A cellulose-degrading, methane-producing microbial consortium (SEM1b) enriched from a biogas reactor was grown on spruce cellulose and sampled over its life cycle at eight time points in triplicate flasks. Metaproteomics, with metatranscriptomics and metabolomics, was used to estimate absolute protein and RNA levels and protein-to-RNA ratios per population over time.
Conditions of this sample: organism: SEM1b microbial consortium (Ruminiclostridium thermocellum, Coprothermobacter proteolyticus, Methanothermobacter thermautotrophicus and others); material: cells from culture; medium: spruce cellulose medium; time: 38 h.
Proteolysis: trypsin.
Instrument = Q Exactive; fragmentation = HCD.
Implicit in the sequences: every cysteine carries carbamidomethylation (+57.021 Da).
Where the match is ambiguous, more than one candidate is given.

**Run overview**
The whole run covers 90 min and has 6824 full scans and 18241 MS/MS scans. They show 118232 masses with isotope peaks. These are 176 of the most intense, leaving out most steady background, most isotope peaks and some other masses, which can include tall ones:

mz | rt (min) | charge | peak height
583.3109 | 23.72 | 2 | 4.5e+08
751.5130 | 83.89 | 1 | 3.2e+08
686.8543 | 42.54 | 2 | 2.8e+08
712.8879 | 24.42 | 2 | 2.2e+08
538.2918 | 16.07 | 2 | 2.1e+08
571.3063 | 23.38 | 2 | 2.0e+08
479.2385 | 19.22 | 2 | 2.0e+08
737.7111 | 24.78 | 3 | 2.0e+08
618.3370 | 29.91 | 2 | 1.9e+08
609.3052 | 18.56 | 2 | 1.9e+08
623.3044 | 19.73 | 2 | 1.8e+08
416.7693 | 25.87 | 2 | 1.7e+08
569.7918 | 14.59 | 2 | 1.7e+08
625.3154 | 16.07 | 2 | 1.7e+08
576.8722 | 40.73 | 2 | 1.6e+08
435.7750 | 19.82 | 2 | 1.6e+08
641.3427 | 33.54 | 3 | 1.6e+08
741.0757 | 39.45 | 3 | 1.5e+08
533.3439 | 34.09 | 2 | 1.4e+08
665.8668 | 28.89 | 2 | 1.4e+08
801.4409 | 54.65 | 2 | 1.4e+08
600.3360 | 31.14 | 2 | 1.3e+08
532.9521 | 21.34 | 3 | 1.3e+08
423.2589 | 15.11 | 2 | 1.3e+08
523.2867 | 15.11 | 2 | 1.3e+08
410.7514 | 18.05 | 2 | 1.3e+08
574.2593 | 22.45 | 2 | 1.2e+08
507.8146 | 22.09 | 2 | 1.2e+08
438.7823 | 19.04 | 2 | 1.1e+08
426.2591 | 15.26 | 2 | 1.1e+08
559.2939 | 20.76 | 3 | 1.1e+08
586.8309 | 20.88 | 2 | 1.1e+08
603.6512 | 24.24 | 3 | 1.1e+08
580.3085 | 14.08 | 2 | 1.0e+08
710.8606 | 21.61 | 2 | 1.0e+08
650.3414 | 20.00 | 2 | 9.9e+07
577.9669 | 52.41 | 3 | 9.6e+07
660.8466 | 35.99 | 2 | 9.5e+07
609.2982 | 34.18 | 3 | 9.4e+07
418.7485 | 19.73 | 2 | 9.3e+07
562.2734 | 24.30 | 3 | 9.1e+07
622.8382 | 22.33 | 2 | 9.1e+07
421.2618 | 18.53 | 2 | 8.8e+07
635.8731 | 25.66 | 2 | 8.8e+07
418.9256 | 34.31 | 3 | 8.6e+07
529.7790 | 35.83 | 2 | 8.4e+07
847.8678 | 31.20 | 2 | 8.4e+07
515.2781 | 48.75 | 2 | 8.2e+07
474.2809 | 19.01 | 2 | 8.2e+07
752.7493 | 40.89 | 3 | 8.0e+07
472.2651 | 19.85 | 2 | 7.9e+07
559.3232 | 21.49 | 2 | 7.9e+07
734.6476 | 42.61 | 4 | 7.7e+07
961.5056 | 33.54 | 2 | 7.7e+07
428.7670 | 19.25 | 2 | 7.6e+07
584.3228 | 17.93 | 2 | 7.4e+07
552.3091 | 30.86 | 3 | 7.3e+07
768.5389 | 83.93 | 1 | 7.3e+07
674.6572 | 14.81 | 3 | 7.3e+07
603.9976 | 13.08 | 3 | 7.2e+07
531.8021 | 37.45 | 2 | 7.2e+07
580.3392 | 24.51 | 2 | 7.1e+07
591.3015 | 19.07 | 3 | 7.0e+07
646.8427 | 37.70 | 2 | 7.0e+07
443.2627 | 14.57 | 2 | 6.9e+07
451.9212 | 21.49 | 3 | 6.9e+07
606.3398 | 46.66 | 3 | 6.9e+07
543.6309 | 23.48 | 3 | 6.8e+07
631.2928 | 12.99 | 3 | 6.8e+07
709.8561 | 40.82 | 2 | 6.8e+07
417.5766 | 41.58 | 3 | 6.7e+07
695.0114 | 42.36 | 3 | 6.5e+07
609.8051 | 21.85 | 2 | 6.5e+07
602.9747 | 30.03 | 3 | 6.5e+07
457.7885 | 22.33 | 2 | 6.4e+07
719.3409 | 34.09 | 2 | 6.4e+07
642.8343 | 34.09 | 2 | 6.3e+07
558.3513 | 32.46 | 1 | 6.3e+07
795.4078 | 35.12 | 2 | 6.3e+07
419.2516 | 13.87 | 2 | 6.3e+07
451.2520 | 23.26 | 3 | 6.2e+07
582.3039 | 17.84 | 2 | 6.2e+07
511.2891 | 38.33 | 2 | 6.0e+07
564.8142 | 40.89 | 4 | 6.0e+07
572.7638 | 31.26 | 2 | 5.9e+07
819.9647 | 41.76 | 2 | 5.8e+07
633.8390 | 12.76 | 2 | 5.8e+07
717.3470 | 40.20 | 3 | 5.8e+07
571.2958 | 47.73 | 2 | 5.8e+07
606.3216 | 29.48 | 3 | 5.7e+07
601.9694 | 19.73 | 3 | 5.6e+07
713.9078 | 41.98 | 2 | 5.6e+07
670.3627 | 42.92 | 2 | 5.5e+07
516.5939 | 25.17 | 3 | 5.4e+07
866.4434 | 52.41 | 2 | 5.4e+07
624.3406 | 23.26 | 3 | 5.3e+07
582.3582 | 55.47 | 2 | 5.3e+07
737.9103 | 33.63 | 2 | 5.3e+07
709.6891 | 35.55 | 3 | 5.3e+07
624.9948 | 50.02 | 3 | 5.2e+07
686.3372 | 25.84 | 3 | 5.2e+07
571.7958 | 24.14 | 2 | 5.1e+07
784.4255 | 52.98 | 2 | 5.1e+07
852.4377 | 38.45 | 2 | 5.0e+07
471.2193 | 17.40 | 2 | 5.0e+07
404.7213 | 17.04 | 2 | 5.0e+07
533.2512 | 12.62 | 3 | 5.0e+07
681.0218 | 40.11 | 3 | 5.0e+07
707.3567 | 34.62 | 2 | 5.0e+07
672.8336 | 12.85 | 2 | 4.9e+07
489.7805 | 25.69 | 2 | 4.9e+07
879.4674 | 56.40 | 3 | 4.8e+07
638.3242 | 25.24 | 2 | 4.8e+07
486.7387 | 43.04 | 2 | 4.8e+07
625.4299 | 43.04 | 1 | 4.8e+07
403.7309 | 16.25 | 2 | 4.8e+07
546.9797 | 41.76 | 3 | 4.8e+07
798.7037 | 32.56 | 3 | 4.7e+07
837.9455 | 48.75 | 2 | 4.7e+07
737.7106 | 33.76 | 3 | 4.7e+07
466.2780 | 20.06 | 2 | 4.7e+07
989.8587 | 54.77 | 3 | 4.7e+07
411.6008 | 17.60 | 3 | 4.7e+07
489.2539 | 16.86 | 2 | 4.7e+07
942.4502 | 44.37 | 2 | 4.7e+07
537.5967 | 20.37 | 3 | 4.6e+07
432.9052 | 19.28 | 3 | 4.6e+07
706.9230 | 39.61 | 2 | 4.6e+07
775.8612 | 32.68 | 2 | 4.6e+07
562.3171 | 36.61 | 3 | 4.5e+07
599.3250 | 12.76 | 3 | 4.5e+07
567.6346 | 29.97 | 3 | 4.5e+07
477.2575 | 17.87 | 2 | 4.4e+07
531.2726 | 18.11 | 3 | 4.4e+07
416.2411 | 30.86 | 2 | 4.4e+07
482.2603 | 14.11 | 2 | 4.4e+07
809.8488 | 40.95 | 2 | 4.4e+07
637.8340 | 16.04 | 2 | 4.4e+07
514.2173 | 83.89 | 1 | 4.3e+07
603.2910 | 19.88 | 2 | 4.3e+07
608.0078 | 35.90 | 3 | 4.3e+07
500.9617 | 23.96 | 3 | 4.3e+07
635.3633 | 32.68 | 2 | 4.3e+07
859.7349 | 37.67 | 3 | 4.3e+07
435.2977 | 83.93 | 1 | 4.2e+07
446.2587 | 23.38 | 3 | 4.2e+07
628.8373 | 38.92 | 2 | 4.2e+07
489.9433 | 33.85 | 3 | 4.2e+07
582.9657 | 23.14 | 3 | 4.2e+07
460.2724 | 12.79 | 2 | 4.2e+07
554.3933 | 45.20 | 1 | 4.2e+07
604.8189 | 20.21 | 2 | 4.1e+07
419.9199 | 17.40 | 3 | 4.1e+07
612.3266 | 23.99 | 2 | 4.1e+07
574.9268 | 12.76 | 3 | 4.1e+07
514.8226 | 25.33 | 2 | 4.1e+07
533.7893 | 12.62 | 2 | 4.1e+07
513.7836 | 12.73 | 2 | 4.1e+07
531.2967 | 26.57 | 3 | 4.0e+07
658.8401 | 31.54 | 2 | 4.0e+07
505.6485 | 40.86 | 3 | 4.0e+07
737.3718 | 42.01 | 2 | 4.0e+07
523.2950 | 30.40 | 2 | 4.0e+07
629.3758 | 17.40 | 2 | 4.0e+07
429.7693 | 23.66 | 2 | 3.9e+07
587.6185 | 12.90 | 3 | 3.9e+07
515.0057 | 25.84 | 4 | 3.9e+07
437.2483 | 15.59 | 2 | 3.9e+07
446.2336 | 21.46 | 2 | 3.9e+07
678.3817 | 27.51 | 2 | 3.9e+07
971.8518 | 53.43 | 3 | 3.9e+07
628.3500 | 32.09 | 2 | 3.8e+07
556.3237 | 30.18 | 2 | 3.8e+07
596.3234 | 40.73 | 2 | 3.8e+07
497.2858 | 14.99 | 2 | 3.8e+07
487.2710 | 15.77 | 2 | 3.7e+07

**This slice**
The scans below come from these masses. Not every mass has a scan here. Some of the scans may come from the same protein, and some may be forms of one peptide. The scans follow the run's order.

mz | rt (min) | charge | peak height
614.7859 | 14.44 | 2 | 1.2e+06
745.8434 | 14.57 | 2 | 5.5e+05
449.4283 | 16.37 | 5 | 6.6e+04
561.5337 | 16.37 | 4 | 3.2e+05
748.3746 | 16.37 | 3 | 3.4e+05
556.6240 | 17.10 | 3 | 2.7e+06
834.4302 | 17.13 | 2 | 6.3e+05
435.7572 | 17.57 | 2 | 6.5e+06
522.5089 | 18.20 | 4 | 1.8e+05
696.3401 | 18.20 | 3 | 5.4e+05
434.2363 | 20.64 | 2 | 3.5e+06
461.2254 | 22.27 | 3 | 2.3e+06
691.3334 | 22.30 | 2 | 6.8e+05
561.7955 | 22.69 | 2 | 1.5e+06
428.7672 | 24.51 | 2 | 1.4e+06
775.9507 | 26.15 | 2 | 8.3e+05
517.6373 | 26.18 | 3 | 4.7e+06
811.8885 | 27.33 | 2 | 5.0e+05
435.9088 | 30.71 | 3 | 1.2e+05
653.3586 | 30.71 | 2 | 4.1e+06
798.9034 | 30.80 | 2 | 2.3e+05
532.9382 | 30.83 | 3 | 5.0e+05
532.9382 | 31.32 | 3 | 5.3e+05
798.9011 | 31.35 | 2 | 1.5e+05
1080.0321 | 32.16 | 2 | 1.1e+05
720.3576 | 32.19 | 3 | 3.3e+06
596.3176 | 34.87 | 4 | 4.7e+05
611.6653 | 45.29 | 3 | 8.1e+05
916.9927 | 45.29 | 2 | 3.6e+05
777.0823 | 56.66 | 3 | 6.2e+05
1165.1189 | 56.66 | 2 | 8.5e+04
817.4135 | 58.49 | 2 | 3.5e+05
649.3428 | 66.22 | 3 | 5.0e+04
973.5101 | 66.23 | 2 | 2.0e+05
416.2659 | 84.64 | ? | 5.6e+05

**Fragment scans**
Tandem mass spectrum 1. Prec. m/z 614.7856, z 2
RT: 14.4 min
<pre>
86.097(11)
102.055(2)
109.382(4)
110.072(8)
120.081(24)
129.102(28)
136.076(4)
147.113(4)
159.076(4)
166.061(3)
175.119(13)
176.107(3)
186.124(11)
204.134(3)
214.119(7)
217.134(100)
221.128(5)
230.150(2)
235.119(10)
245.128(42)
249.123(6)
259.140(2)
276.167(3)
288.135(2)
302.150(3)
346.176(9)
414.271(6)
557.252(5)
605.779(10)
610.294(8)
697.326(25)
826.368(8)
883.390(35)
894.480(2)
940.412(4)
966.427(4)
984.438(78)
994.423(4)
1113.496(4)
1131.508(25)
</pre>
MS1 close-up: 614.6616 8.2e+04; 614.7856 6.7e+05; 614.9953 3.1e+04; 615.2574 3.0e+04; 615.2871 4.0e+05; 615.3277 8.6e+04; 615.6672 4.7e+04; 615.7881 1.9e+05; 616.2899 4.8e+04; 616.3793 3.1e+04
Candidates, best first:
1) PFTGESGNYTR (near certain)
Labelled peaks: [(175.119, "y1"), (276.167, "y2"), (610.294, "y5"), (697.326, "y6"), (826.368, "y7"), (883.390, "y8"), (984.438, "y9"), (1131.508, "y10"), (245.128, "b2"), (346.176, "b3"), (259.140, "y2-NH3"), (966.427, "y9-H2O"), (1113.496, "y10-H2O"), (557.252, "y10-H2O++"), (217.134, "a2"), (605.779, "precursor-H2O++"), (159.076, "internal TG"), (221.128, "internal FT-CO"), (249.123, "internal FT"), (102.055, "E immonium"), (120.081, "F immonium"), (136.076, "Y immonium")]

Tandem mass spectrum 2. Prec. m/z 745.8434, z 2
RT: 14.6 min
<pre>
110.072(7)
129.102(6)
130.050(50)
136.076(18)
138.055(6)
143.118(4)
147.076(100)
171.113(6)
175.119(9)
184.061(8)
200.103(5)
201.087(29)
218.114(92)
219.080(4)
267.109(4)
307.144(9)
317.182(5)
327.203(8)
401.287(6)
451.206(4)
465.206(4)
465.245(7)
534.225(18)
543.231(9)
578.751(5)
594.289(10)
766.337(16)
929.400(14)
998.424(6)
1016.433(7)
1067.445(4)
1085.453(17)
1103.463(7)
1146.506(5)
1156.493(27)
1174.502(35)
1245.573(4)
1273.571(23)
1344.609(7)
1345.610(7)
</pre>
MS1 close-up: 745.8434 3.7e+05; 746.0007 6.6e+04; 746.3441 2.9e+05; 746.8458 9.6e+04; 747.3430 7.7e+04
Candidates, best first:
1) VVEHEGDYSSAVAQ (near certain)
Labelled peaks: [(147.076, "y1"), (218.114, "y2"), (317.182, "y3"), (465.245, "b4"), (594.289, "b5"), (766.337, "b7"), (929.400, "b8"), (465.206, "b8++"), (1016.433, "b9"), (1103.463, "b10"), (1174.502, "b11"), (1273.571, "b12"), (1344.609, "b13"), (130.050, "y1-NH3"), (200.103, "y2-H2O"), (201.087, "y2-NH3"), (998.424, "b9-H2O"), (1085.453, "b10-H2O"), (543.231, "b10-H2O++"), (1156.493, "b11-H2O"), (578.751, "b11-H2O++"), (1146.506, "a11"), (1245.573, "a12"), (143.118, "internal AV-CO"), (171.113, "internal AV"), (267.109, "internal EH"), (110.072, "H immonium"), (136.076, "Y immonium"), (1345.610, "b13 iso1")]

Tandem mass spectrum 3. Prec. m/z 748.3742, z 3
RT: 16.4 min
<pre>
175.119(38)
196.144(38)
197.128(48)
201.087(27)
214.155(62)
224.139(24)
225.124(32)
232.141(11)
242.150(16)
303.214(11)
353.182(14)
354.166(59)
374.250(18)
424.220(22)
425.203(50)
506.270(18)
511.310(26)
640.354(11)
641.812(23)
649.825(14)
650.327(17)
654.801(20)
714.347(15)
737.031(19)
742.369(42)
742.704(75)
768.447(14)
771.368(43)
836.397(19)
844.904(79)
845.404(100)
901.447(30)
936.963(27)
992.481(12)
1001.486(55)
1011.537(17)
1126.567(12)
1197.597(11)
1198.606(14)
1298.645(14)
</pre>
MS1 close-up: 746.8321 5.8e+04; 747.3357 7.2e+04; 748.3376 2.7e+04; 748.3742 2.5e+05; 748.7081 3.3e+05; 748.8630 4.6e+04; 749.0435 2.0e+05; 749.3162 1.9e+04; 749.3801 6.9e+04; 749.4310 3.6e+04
Candidates, best first:
1) QIEAIFNETADNEKEHAKR (near certain)
Labelled peaks: [(175.119, "y1"), (303.214, "y2"), (374.250, "y3"), (511.310, "y4"), (640.354, "y5"), (768.447, "y6"), (1011.537, "y8"), (506.270, "y8++"), (1126.567, "y9"), (1197.597, "y10"), (1298.645, "y11"), (649.825, "y11++"), (714.347, "y12++"), (771.368, "y13++"), (844.904, "y14++"), (901.447, "y15++"), (936.963, "y16++"), (1001.486, "y17++"), (242.150, "b2"), (836.397, "y14-NH3++"), (992.481, "y17-H2O++"), (224.139, "b2-H2O"), (225.124, "b2-NH3"), (353.182, "b3-H2O"), (354.166, "b3-NH3"), (424.220, "b4-H2O"), (425.203, "b4-NH3"), (214.155, "a2"), (742.369, "precursor-H2O+++"), (742.704, "precursor-NH3+++"), (201.087, "internal EA"), (650.327, "y11++ iso1"), (845.404, "y14++ iso1"), (1198.606, "y10 iso1")]

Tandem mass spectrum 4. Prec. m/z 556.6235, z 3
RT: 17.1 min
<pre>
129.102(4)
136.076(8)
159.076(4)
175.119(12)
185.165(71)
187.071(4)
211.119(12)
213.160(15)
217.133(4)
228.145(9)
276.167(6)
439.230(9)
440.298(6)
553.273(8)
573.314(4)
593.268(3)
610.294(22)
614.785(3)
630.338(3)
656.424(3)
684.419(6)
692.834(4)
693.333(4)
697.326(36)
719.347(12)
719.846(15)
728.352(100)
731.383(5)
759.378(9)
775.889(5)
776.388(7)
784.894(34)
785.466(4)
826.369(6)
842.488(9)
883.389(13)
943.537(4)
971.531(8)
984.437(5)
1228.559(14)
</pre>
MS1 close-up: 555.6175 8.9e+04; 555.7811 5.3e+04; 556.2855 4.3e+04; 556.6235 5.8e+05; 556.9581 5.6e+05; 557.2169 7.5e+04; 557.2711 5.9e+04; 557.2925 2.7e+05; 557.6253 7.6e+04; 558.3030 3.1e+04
Against scan 1, the neutral mass is about 439.29 Da heavier. Shared peaks include scan 1's y1, y2, y5, y6, y7, y8 and y9. Shifted by that mass: scan 1's b2 to 684.419 (b6 here), b3 to 785.466 (b7 here).
Candidates, best first:
1) VIARPFTGESGNYTR (near certain)
Labelled peaks: [(175.119, "y1"), (276.167, "y2"), (439.230, "y3"), (553.273, "y4"), (610.294, "y5"), (697.326, "y6"), (826.369, "y7"), (883.389, "y8"), (984.437, "y9"), (1228.559, "y11"), (614.785, "y11++"), (692.834, "y12++"), (728.352, "y13++"), (784.894, "y14++"), (213.160, "b2"), (440.298, "b4"), (684.419, "b6"), (785.466, "b7"), (842.488, "b8"), (971.531, "b9"), (593.268, "y5-NH3"), (719.347, "y13-H2O++"), (719.846, "y13-NH3++"), (775.889, "y14-H2O++"), (776.388, "y14-NH3++"), (185.165, "a2"), (656.424, "a6"), (943.537, "a9"), (159.076, "internal TG"), (187.071, "internal GE"), (228.145, "internal AR"), (136.076, "Y immonium"), (693.333, "y12++ iso1")]

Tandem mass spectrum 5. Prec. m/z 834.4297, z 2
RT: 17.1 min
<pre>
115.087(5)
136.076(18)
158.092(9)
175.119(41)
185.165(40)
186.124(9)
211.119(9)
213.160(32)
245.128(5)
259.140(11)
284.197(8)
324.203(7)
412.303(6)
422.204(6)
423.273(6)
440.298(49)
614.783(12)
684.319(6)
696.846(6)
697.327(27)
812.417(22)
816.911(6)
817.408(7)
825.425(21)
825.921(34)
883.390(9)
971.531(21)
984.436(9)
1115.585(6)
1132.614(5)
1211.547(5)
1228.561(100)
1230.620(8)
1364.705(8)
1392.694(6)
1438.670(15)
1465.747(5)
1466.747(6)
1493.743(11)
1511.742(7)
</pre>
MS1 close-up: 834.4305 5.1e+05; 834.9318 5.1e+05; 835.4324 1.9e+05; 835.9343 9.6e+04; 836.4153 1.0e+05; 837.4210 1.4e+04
Same neutral mass as scan 4, at another charge and at about the same time. Recurring here: that scan's b4, b9, y1, y6, y8, y9, y11 and y11++.
Candidates, best first:
1) VIARPFTGESGNYTR (near certain)
Labelled peaks: [(175.119, "y1"), (697.327, "y6"), (883.390, "y8"), (984.436, "y9"), (1228.561, "y11"), (614.783, "y11++"), (213.160, "b2"), (284.197, "b3"), (440.298, "b4"), (971.531, "b9"), (1115.585, "b11"), (1392.694, "b13"), (696.846, "b13++"), (1493.743, "b14"), (158.092, "y1-NH3"), (259.140, "y2-NH3"), (422.204, "y3-NH3"), (684.319, "y12-NH3++"), (1438.670, "y13-NH3"), (423.273, "b4-NH3"), (185.165, "a2"), (412.303, "a4"), (1364.705, "a13"), (1465.747, "a14"), (825.425, "precursor-H2O++"), (825.921, "precursor-NH3++"), (245.128, "internal PF"), (136.076, "Y immonium"), (1466.747, "a14 iso1")]

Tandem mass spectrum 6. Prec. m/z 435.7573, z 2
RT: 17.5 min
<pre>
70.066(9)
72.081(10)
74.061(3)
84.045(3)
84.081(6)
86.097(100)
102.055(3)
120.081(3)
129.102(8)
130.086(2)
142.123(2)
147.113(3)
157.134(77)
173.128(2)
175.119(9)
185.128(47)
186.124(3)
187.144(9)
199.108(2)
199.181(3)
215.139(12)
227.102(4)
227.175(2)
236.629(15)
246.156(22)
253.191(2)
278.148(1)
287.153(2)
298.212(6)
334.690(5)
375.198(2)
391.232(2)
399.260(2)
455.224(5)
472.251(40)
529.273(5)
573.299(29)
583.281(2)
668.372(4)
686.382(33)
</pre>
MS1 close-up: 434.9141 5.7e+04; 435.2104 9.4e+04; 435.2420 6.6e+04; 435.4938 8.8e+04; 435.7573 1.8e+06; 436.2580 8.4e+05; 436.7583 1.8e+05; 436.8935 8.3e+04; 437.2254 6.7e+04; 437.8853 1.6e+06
Candidates, best first:
1) ALLTPEAR (near certain)
Labelled peaks: [(175.119, "y1"), (246.156, "y2"), (375.198, "y3"), (472.251, "y4"), (236.629, "y4++"), (573.299, "y5"), (287.153, "y5++"), (686.382, "y6"), (185.128, "b2"), (298.212, "b3"), (399.260, "b4"), (455.224, "y4-NH3"), (278.148, "y5-H2O++"), (668.372, "y6-H2O"), (334.690, "y6-H2O++"), (391.232, "y7-H2O++"), (157.134, "a2"), (187.144, "internal LT-CO"), (199.108, "internal TP"), (199.181, "internal LL-CO"), (215.139, "internal LT"), (227.102, "internal PE"), (227.175, "internal LL"), (70.066, "P immonium"), (74.061, "T immonium"), (84.045, "E-H2O immonium"), (86.097, "L/I immonium"), (102.055, "E immonium")]

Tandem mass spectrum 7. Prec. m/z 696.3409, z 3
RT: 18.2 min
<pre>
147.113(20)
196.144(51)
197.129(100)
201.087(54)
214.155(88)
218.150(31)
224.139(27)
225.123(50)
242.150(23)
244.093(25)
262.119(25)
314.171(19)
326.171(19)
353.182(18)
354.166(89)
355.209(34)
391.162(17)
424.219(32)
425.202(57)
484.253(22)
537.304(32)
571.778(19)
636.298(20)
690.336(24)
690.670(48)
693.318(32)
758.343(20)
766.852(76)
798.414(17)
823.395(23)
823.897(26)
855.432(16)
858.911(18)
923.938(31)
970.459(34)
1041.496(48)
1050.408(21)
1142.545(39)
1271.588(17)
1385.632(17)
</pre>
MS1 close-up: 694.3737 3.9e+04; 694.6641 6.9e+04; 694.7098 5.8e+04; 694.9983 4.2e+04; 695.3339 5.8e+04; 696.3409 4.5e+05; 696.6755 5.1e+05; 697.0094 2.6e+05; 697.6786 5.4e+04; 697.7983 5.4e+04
Against scan 3, the neutral mass is about 156.10 Da lighter. Shared peaks include that scan's b2. Moved by the same mass: that scan's y2 to 147.113 (y1 here), y3 to 218.150 (y2 here), y4 to 355.209 (y3 here), y5 to 484.253 (y4 here), y8 to 855.432 (y7 here).
Candidates, best first:
1) QIEAIFNETADNEKEHAK (near certain)
Labelled peaks: [(147.113, "y1"), (218.150, "y2"), (355.209, "y3"), (484.253, "y4"), (855.432, "y7"), (970.459, "y8"), (1041.496, "y9"), (1142.545, "y10"), (571.778, "y10++"), (1271.588, "y11"), (636.298, "y11++"), (1385.632, "y12"), (693.318, "y12++"), (766.852, "y13++"), (823.395, "y14++"), (858.911, "y15++"), (242.150, "b2"), (758.343, "y13-NH3++"), (224.139, "b2-H2O"), (225.123, "b2-NH3"), (353.182, "b3-H2O"), (354.166, "b3-NH3"), (424.219, "b4-H2O"), (425.202, "b4-NH3"), (537.304, "b5-H2O"), (798.414, "b7-H2O"), (214.155, "a2"), (690.336, "precursor-H2O+++"), (690.670, "precursor-NH3+++"), (201.087, "internal EA"), (244.093, "internal NE"), (262.119, "internal FN"), (314.171, "internal IEA"), (391.162, "internal FNE"), (823.897, "y14++ iso1")]

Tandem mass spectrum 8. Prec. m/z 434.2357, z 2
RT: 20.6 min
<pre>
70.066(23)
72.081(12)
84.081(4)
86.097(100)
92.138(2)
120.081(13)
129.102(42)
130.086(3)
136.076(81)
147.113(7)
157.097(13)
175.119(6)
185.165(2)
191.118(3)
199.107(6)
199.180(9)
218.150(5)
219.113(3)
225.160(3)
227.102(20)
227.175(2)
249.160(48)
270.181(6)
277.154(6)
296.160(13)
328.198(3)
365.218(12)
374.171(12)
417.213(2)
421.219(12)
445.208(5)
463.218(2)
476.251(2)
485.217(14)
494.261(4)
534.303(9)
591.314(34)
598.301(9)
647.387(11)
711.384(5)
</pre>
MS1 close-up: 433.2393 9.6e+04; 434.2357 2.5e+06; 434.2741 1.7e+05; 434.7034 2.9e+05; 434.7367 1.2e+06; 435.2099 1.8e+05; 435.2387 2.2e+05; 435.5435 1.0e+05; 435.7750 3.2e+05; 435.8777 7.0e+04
Candidates, best first:
1) LYPEFAK (near certain)
Labelled peaks: [(147.113, "y1"), (218.150, "y2"), (365.218, "y3"), (494.261, "y4"), (591.314, "y5"), (296.160, "y5++"), (277.154, "b2"), (129.102, "y1-H2O"), (130.086, "y1-NH3"), (476.251, "y4-H2O"), (249.160, "a2"), (191.118, "internal FA-CO"), (199.107, "internal PE-CO"), (219.113, "internal FA"), (227.102, "internal PE"), (374.171, "internal PEF"), (445.208, "internal PEFA"), (70.066, "P immonium"), (84.081, "K-NH3 immonium"), (86.097, "L/I immonium"), (120.081, "F immonium"), (136.076, "Y immonium")]

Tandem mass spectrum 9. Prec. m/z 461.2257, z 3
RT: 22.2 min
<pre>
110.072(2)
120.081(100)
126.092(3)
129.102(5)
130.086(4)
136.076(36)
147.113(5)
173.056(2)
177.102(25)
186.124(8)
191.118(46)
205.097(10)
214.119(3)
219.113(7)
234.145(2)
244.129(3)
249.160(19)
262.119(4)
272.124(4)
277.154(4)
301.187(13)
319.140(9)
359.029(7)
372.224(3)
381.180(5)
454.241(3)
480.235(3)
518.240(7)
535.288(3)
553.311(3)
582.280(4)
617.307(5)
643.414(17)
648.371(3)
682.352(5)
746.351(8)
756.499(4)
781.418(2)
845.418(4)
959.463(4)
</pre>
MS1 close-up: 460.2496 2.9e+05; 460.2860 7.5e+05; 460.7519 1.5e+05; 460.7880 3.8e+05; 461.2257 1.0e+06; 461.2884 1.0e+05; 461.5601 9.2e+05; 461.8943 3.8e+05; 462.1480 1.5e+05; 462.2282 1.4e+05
Candidates, best first:
1) AFGFNVEVHM[Oxidation]SK (near certain)
Labelled peaks: [(147.113, "y1"), (234.145, "y2"), (381.180, "y3"), (518.240, "y4"), (617.307, "y5"), (746.351, "y6"), (845.418, "y7"), (959.463, "y8"), (480.235, "y8++"), (582.280, "y10++"), (219.113, "b2"), (129.102, "y1-H2O"), (130.086, "y1-NH3"), (454.241, "y4-CH4SO"), (553.311, "y5-CH4SO"), (682.352, "y6-CH4SO"), (781.418, "y7-CH4SO"), (191.118, "a2"), (177.102, "internal FG-CO"), (186.124, "internal NV-CO"), (205.097, "internal FG"), (214.119, "internal NV"), (262.119, "internal FN"), (319.140, "internal GFN"), (110.072, "H immonium"), (120.081, "F immonium")]

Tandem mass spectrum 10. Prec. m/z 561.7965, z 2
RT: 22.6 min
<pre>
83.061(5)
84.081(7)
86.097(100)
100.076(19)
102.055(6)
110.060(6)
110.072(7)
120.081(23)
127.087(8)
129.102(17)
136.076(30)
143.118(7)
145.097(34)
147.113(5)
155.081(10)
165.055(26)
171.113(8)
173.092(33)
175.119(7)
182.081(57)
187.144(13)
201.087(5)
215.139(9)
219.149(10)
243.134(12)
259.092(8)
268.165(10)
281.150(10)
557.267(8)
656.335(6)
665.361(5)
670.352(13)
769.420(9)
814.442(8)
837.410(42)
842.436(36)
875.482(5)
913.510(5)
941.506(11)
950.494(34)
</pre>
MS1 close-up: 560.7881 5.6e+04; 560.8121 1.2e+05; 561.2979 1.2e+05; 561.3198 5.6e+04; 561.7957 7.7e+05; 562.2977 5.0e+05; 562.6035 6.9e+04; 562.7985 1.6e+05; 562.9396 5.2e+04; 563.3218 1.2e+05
Candidates, best first:
1) ATLGDRVEVY (near certain)
Labelled peaks: [(182.081, "y1"), (281.150, "y2"), (665.361, "y5"), (837.410, "y7"), (950.494, "y8"), (173.092, "b2"), (842.436, "b8"), (941.506, "b9"), (155.081, "b2-H2O"), (268.165, "b3-H2O"), (145.097, "a2"), (814.442, "a8"), (913.510, "a9"), (143.118, "internal LG-CO"), (171.113, "internal LG"), (187.144, "internal TL-CO"), (215.139, "internal TL"), (86.097, "L/I immonium"), (102.055, "E immonium"), (136.076, "Y immonium")]

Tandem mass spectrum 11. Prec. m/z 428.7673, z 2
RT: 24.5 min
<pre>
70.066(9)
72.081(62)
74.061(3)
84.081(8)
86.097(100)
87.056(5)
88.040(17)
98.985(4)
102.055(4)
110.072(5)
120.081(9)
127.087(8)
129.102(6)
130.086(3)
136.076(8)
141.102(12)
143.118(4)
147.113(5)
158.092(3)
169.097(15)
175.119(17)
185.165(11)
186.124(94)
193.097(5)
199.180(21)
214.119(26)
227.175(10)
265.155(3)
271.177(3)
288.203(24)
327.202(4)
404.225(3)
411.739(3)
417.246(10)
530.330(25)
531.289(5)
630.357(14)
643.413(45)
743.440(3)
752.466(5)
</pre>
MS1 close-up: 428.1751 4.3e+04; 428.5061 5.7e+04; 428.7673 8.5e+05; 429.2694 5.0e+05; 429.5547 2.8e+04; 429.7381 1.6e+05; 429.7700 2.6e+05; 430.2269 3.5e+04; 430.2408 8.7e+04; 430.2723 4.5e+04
Candidates, best first:
1) NVIIEIR (near certain)
Labelled peaks: [(175.119, "y1"), (288.203, "y2"), (417.246, "y3"), (530.330, "y4"), (643.413, "y5"), (214.119, "b2"), (327.202, "b3"), (158.092, "y1-NH3"), (271.177, "y2-NH3"), (87.056, "a1"), (186.124, "a2"), (199.180, "internal II-CO"), (227.175, "internal II"), (72.081, "V immonium"), (86.097, "L/I immonium"), (102.055, "E immonium")]

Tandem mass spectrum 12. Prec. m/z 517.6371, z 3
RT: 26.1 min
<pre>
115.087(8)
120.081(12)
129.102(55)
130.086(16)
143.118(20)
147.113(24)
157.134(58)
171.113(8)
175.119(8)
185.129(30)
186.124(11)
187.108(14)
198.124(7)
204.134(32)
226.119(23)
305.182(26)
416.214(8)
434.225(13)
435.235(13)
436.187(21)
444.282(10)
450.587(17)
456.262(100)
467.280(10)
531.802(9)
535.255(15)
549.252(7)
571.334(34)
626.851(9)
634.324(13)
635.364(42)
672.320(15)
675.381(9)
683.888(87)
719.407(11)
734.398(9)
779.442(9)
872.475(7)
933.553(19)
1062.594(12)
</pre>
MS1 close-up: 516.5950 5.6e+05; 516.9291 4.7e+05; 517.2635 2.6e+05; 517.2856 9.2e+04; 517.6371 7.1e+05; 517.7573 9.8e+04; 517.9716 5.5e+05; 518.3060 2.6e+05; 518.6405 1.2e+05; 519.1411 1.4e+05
Candidates, best first:
1) LAPQIRPLLDETGK (near certain)
Labelled peaks: [(147.113, "y1"), (204.134, "y2"), (305.182, "y3"), (434.225, "y4"), (549.252, "y5"), (872.475, "y8"), (571.334, "y10++"), (635.364, "y11++"), (683.888, "y12++"), (456.262, "y12+++"), (719.407, "y13++"), (185.129, "b2"), (129.102, "y1-H2O"), (130.086, "y1-NH3"), (186.124, "y2-H2O"), (187.108, "y2-NH3"), (416.214, "y4-H2O"), (626.851, "y11-NH3++"), (675.381, "y12-NH3++"), (157.134, "a2"), (198.124, "internal PQ-CO"), (226.119, "internal PQ")]
Probably co-isolated: DVKVDDIEVVCEK/3 at m/z 516.60, with y3 436.187, y4 535.255, y5 634.324, b6 672.320

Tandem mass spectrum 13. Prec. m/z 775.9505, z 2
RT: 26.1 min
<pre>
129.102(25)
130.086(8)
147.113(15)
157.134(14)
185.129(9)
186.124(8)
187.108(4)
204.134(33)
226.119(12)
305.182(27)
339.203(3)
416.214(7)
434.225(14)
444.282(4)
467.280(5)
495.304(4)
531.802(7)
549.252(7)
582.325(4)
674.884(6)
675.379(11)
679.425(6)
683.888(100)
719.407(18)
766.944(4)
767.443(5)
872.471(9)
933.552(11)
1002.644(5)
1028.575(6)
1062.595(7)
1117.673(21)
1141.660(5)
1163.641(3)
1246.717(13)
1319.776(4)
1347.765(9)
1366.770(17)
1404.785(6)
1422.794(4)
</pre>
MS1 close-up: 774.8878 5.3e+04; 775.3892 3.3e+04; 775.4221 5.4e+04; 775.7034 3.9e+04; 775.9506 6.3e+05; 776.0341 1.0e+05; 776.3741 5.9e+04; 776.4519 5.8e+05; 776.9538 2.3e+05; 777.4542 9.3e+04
The same neutral mass as scan 12, at another charge and at about the same time. Recurring here: that scan's y1, y2, y3, y4, y5, y8, y12++ and y13++.
Candidates, best first:
1) LAPQIRPLLDETGK (near certain)
Labelled peaks: [(147.113, "y1"), (204.134, "y2"), (305.182, "y3"), (434.225, "y4"), (549.252, "y5"), (872.471, "y8"), (1028.575, "y9"), (1141.660, "y10"), (1366.770, "y12"), (683.888, "y12++"), (719.407, "y13++"), (185.129, "b2"), (679.425, "b6"), (1002.644, "b9"), (1117.673, "b10"), (1246.717, "b11"), (1347.765, "b12"), (1404.785, "b13"), (129.102, "y1-H2O"), (130.086, "y1-NH3"), (186.124, "y2-H2O"), (187.108, "y2-NH3"), (416.214, "y4-H2O"), (674.884, "y12-H2O++"), (675.379, "y12-NH3++"), (157.134, "a2"), (1319.776, "a12"), (766.944, "precursor-H2O++"), (767.443, "precursor-NH3++"), (226.119, "internal PQ"), (339.203, "internal PQI"), (495.304, "internal PQIR")]

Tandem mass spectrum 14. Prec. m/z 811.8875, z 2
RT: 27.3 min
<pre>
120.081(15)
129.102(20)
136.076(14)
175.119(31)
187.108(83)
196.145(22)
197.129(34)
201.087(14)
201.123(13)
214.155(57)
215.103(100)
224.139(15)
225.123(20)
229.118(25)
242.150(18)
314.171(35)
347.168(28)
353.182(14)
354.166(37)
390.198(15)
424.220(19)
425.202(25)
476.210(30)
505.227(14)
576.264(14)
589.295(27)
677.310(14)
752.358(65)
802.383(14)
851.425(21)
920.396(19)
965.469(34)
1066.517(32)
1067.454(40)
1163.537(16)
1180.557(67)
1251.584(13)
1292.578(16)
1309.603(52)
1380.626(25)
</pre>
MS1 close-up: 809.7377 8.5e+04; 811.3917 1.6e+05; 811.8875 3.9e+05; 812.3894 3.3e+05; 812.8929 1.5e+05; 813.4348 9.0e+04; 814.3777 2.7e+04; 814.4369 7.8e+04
Candidates, best first:
1) QIEAIFNETADNEK as its M+1 isotope (very likely)
Labelled peaks: [(390.198, "y3"), (505.227, "y4"), (576.264, "y5"), (677.310, "y6"), (920.396, "y8"), (1180.557, "y10"), (1251.584, "y11"), (1380.626, "y12"), (242.150, "b2"), (129.102, "y1-H2O"), (224.139, "b2-H2O"), (225.123, "b2-NH3"), (353.182, "b3-H2O"), (354.166, "b3-NH3"), (424.220, "b4-H2O"), (425.202, "b4-NH3"), (214.155, "a2"), (802.383, "precursor-H2O++"), (201.087, "internal EA"), (314.171, "internal IEA"), (120.081, "F immonium")]

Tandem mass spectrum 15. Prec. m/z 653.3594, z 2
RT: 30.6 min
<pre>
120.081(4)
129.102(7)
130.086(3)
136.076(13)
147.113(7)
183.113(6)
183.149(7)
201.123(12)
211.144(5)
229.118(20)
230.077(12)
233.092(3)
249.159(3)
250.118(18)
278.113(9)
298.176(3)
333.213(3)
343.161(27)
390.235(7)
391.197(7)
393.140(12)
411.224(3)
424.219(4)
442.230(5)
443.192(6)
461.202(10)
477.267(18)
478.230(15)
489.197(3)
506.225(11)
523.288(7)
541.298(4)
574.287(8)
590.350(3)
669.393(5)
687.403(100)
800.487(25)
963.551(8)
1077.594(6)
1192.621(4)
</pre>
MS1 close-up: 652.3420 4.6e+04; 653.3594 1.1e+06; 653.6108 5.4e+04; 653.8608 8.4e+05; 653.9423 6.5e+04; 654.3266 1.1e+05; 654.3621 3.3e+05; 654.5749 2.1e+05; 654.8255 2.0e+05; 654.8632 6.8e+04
Candidates, best first:
1) LDNYLPISGSVK (near certain)
Labelled peaks: [(147.113, "y1"), (333.213, "y3"), (390.235, "y4"), (477.267, "y5"), (590.350, "y6"), (687.403, "y7"), (800.487, "y8"), (963.551, "y9"), (1077.594, "y10"), (1192.621, "y11"), (229.118, "b2"), (343.161, "b3"), (506.225, "b4"), (129.102, "y1-H2O"), (130.086, "y1-NH3"), (669.393, "y7-H2O"), (489.197, "b4-NH3"), (201.123, "a2"), (478.230, "a4"), (183.149, "internal LP-CO"), (211.144, "internal LP"), (230.077, "internal DN"), (250.118, "internal NY-CO"), (278.113, "internal NY"), (298.176, "internal PIS"), (391.197, "internal NYL"), (393.140, "internal DNY"), (442.230, "internal PISGS"), (541.298, "internal PISGSV"), (136.076, "Y immonium")]

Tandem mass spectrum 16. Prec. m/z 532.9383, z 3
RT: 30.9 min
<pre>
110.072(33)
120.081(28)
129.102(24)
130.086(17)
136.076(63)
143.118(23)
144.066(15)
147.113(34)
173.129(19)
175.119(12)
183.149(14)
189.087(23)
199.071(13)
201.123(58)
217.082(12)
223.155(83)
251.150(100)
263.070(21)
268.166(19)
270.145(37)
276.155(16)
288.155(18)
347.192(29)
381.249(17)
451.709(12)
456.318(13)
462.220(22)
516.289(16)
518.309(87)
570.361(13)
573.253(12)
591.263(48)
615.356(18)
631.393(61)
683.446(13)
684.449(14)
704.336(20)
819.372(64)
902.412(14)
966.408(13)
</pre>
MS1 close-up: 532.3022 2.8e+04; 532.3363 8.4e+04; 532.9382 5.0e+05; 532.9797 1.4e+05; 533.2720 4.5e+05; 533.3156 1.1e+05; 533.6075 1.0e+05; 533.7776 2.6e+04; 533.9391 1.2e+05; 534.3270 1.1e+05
Candidates, best first:
1) HIPLGLM[Oxidation]DIEDAEK (near certain)
Labelled peaks: [(147.113, "y1"), (276.155, "y2"), (347.192, "y3"), (462.220, "y4"), (591.263, "y5"), (819.372, "y7"), (966.408, "y8"), (251.150, "b2"), (518.309, "b5"), (631.393, "b6"), (129.102, "y1-H2O"), (130.086, "y1-NH3"), (573.253, "y5-H2O"), (902.412, "y8-CH4SO"), (223.155, "a2"), (263.070, "internal M[Oxidation]D"), (268.166, "internal PLG"), (381.249, "internal IPLG"), (110.072, "H immonium")]

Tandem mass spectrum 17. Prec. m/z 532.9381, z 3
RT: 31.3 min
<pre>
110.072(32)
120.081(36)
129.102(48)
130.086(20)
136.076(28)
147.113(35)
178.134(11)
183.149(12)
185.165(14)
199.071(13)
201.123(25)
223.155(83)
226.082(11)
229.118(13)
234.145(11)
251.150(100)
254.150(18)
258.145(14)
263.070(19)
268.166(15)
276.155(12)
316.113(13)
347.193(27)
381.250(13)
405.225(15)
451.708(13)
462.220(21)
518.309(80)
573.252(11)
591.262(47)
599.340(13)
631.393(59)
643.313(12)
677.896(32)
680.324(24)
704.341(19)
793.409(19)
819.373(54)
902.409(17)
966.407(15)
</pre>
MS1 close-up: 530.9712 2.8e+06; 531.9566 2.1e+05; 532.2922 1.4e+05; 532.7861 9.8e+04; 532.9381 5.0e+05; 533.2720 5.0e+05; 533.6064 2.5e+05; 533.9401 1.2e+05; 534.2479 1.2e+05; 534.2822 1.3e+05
The same precursor as scan 16 and at about the same time. Recurring here: that scan's b6, y1, y2, y3, y4, y5, y7 and y8.
Candidates, best first:
1) HIPLGLM[Oxidation]DIEDAEK (near certain)
Labelled peaks: [(147.113, "y1"), (276.155, "y2"), (347.193, "y3"), (462.220, "y4"), (591.262, "y5"), (704.341, "y6"), (819.373, "y7"), (966.407, "y8"), (251.150, "b2"), (518.309, "b5"), (631.393, "b6"), (129.102, "y1-H2O"), (130.086, "y1-NH3"), (258.145, "y2-H2O"), (573.252, "y5-H2O"), (902.409, "y8-CH4SO"), (223.155, "a2"), (201.123, "internal DI-CO"), (229.118, "internal DI"), (263.070, "internal M[Oxidation]D"), (268.166, "internal PLG"), (316.113, "internal EDA"), (381.250, "internal IPLG"), (643.313, "internal PLGLM[Oxidation]D"), (110.072, "H immonium")]

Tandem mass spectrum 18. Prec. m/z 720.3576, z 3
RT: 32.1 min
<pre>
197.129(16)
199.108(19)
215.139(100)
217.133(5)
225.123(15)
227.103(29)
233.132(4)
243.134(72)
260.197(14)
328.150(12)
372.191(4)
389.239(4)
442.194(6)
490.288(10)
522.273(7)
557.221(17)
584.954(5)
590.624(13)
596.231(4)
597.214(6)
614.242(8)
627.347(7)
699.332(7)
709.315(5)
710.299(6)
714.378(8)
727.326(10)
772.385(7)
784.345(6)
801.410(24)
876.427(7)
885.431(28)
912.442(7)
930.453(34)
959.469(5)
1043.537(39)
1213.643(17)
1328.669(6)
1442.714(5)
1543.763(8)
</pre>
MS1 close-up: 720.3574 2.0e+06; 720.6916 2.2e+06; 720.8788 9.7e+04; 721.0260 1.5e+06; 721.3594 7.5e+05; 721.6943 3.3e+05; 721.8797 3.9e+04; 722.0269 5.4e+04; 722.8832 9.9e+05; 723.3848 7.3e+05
Candidates, best first:
1) ELFPETNDGIIESSHTELK (near certain)
Labelled peaks: [(260.197, "y2"), (389.239, "y3"), (490.288, "y4"), (627.347, "y5"), (714.378, "y6"), (801.410, "y7"), (930.453, "y8"), (1043.537, "y9"), (522.273, "y9++"), (1213.643, "y11"), (1328.669, "y12"), (1442.714, "y13"), (1543.763, "y14"), (772.385, "y14++"), (885.431, "y16++"), (590.624, "y16+++"), (243.134, "b2"), (912.442, "y8-H2O"), (876.427, "y16-H2O++"), (225.123, "b2-H2O"), (372.191, "b3-H2O"), (699.332, "b6-H2O"), (215.139, "a2"), (199.108, "internal PE-CO"), (227.103, "internal PE"), (328.150, "internal PET"), (442.194, "internal PETN"), (557.221, "internal PETND"), (614.242, "internal PETNDG")]

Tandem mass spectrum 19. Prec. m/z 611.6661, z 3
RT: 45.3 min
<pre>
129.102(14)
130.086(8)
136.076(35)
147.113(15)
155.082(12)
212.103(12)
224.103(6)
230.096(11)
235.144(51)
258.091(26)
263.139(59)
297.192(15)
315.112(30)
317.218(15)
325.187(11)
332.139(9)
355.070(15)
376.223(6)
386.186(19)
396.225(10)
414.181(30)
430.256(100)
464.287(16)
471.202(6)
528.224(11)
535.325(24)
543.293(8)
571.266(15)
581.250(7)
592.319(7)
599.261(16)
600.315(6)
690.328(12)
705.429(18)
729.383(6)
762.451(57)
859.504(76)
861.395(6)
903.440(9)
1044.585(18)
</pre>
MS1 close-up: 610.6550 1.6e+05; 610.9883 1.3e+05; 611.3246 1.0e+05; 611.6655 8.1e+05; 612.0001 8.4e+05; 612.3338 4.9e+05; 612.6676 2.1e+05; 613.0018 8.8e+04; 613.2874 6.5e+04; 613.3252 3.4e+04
Candidates, best first:
1) VYIPCGVGGAPGGIAFGLK (near certain)
Labelled peaks: [(147.113, "y1"), (317.218, "y3"), (464.287, "y4"), (535.325, "y5"), (705.429, "y7"), (762.451, "y8"), (859.504, "y9"), (430.256, "y9++"), (1044.585, "y12"), (729.383, "y16++"), (263.139, "b2"), (376.223, "b3"), (690.328, "b6"), (903.440, "b9"), (129.102, "y1-H2O"), (130.086, "y1-NH3"), (235.144, "a2"), (155.082, "internal PG"), (212.103, "internal PGG"), (230.096, "internal PC-CO"), (258.091, "internal PC"), (315.112, "internal PCG"), (325.187, "internal PGGI"), (396.225, "internal PGGIA"), (414.181, "internal PCGV"), (471.202, "internal PCGVG"), (528.224, "internal PCGVGG"), (543.293, "internal PGGIAF"), (136.076, "Y immonium")]

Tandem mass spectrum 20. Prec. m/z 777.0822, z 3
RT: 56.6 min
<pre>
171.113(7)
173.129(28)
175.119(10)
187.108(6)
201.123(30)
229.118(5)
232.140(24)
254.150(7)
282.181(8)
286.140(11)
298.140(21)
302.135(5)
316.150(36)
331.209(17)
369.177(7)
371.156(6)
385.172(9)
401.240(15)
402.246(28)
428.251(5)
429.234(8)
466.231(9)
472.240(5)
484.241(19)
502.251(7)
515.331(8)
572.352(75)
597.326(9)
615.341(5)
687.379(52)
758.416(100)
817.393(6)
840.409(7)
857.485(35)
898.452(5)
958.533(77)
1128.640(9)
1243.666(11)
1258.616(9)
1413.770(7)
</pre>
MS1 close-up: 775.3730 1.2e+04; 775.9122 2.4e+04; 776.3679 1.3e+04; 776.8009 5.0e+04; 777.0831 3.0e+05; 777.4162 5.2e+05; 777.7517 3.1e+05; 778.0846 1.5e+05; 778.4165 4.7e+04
Candidates, best first:
1) LSDISVSDVGLDGITVADGLAVGR (near certain)
Labelled peaks: [(175.119, "y1"), (232.140, "y2"), (331.209, "y3"), (402.246, "y4"), (515.331, "y5"), (572.352, "y6"), (687.379, "y7"), (758.416, "y8"), (857.485, "y9"), (958.533, "y10"), (1128.640, "y12"), (1243.666, "y13"), (1413.770, "y15"), (201.123, "b2"), (316.150, "b3"), (429.234, "b4"), (615.341, "b6"), (817.393, "b8"), (1258.616, "b13"), (298.140, "b3-H2O"), (597.326, "b6-H2O"), (898.452, "b9-H2O"), (173.129, "a2"), (401.240, "a4"), (171.113, "internal GL"), (187.108, "internal SV"), (229.118, "internal DI"), (286.140, "internal GLD"), (302.135, "internal VSD")]

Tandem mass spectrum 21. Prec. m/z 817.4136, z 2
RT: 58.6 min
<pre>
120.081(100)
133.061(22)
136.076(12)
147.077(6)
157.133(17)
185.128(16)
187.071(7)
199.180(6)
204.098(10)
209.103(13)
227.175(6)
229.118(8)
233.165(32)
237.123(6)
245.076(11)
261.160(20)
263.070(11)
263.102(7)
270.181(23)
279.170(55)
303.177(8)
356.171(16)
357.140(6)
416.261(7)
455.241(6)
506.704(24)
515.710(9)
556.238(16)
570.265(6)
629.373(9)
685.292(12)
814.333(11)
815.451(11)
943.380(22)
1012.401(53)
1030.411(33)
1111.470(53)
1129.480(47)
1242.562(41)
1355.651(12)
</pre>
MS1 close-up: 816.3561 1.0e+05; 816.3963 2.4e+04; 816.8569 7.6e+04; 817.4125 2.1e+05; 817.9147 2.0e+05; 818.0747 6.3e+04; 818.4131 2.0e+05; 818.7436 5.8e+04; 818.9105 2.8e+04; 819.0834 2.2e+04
Candidates, best first:
1) AHFVDDEESVILFL (near certain)
Labelled peaks: [(279.170, "y2"), (209.103, "b2"), (356.171, "b3"), (455.241, "b4"), (570.265, "b5"), (685.292, "b6"), (814.333, "b7"), (943.380, "b8"), (1030.411, "b9"), (515.710, "b9++"), (1129.480, "b10"), (1242.562, "b11"), (1355.651, "b12"), (261.160, "y2-H2O"), (1012.401, "b9-H2O"), (506.704, "b9-H2O++"), (1111.470, "b10-H2O"), (556.238, "b10-H2O++"), (199.180, "internal IL-CO"), (227.175, "internal IL"), (245.076, "internal DE"), (120.081, "F immonium")]

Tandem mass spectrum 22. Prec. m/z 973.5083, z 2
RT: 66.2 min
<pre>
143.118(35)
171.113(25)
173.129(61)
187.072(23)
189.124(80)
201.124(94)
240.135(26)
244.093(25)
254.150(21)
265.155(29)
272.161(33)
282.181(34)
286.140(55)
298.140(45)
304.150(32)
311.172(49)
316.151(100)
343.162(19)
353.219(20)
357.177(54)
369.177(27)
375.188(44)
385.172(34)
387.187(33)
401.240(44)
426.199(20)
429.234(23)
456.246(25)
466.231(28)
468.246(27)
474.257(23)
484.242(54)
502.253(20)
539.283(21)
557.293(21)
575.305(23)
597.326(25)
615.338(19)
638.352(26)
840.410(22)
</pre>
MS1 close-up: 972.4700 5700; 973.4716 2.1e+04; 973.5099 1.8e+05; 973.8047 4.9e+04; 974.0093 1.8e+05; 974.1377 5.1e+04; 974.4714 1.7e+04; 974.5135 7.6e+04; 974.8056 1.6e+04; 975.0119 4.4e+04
Compared with scan 20, this peptide measures about 383.22 Da lighter. Recurring here: scan 20's b2, b3, b4 and b6. Shifted by that mass: that scan's y6 to 189.124 (y2 here), y7 to 304.150 (y3 here), y8 to 375.188 (y4 here), y9 to 474.257 (y5 here), y10 to 575.305 (y6 here).
Candidates, best first:
1) LSDISVSDVGLDGITVADGL (very likely)
Labelled peaks: [(189.124, "y2"), (304.150, "y3"), (375.188, "y4"), (474.257, "y5"), (575.305, "y6"), (201.124, "b2"), (316.151, "b3"), (429.234, "b4"), (615.338, "b6"), (171.113, "y2-H2O"), (286.140, "y3-H2O"), (357.177, "y4-H2O"), (456.246, "y5-H2O"), (557.293, "y6-H2O"), (298.140, "b3-H2O"), (597.326, "b6-H2O"), (173.129, "a2"), (401.240, "a4"), (187.072, "internal AD"), (244.093, "internal ADG"), (254.150, "internal GIT-H2O"), (272.161, "internal GIT"), (343.162, "internal GLDG"), (387.187, "internal DGIT")]

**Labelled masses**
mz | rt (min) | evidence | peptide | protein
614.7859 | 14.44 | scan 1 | PFTGESGNYTR | deoB
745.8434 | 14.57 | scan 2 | VVEHEGDYSSAVAQ | dsdA
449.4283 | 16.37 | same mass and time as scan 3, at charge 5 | QIEAIFNETADNEKEHAKR | Rubrerythrin (A3DDR5)
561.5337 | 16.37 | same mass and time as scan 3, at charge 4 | QIEAIFNETADNEKEHAKR | Rubrerythrin (A3DDR5)
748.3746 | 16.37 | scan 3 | QIEAIFNETADNEKEHAKR | Rubrerythrin (A3DDR5)
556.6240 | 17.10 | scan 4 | VIARPFTGESGNYTR | deoB
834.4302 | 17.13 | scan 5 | VIARPFTGESGNYTR | deoB
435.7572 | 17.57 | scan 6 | ALLTPEAR | dsdA
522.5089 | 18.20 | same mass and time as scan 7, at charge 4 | QIEAIFNETADNEKEHAK | Rubrerythrin (A3DDR5)
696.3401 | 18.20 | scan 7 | QIEAIFNETADNEKEHAK | Rubrerythrin (A3DDR5)
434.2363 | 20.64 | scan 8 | LYPEFAK | Rubrerythrin (A3DDR5)
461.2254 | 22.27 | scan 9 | AFGFNVEVHM[Oxidation]SK | dsdA
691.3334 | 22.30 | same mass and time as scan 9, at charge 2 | AFGFNVEVHM[Oxidation]SK | dsdA
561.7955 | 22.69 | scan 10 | ATLGDRVEVY | dsdA
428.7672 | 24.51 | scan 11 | NVIIEIR | prfA
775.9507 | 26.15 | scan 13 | LAPQIRPLLDETGK | dsdA
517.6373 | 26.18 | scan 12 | LAPQIRPLLDETGK | dsdA
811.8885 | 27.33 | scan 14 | QIEAIFNETADNEK as its M+1 isotope | Rubrerythrin (A3DDR5)
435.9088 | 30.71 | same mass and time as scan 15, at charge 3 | LDNYLPISGSVK | dsdA
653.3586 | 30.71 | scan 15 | LDNYLPISGSVK | dsdA
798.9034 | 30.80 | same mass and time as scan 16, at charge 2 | HIPLGLM[Oxidation]DIEDAEK | dsdA
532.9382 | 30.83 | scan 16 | HIPLGLM[Oxidation]DIEDAEK | dsdA
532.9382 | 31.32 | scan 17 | HIPLGLM[Oxidation]DIEDAEK | dsdA
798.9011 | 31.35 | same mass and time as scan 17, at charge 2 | HIPLGLM[Oxidation]DIEDAEK | dsdA
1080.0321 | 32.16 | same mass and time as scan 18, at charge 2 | ELFPETNDGIIESSHTELK | dsdA
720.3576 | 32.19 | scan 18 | ELFPETNDGIIESSHTELK | dsdA
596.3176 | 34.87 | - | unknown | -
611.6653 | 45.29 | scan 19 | VYIPCGVGGAPGGIAFGLK | dsdA
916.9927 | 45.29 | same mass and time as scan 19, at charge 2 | VYIPCGVGGAPGGIAFGLK | dsdA
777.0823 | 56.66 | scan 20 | LSDISVSDVGLDGITVADGLAVGR | dsdA
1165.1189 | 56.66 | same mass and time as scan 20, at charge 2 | LSDISVSDVGLDGITVADGLAVGR | dsdA
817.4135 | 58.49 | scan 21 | AHFVDDEESVILFL | dsdA
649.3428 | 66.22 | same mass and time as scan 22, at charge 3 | LSDISVSDVGLDGITVADGL | dsdA
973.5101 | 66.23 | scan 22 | LSDISVSDVGLDGITVADGL | dsdA
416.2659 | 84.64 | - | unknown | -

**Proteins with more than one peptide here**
- Scans 1, 4 and 5: 2 peptides of Phosphopentomutase (deoB, L7VUR1, Thermoclostridium stercorarium). These scans cover residues 196-210 of its 396 residues.
- Scans 2, 6, 9, 10, 12, 13, 15, 16, 17, 18, 19, 20, 21 and 22: 12 peptides of Probable D-serine dehydratase (dsdA, B5Y6G7, Coprothermobacter proteolyticus). These scans cover residues 33-46, 57-75, 96-107, 137-144, 170-181, 198-211, 222-235, 244-257, 261-289 and 308-331 of its 412 residues.
- Scans 3, 7, 8 and 14: 4 peptides of Rubrerythrin (Cthe_0860, A3DDR5, Acetivibrio thermocellus). These scans cover residues 41-59 and 107-113 of its 197 residues.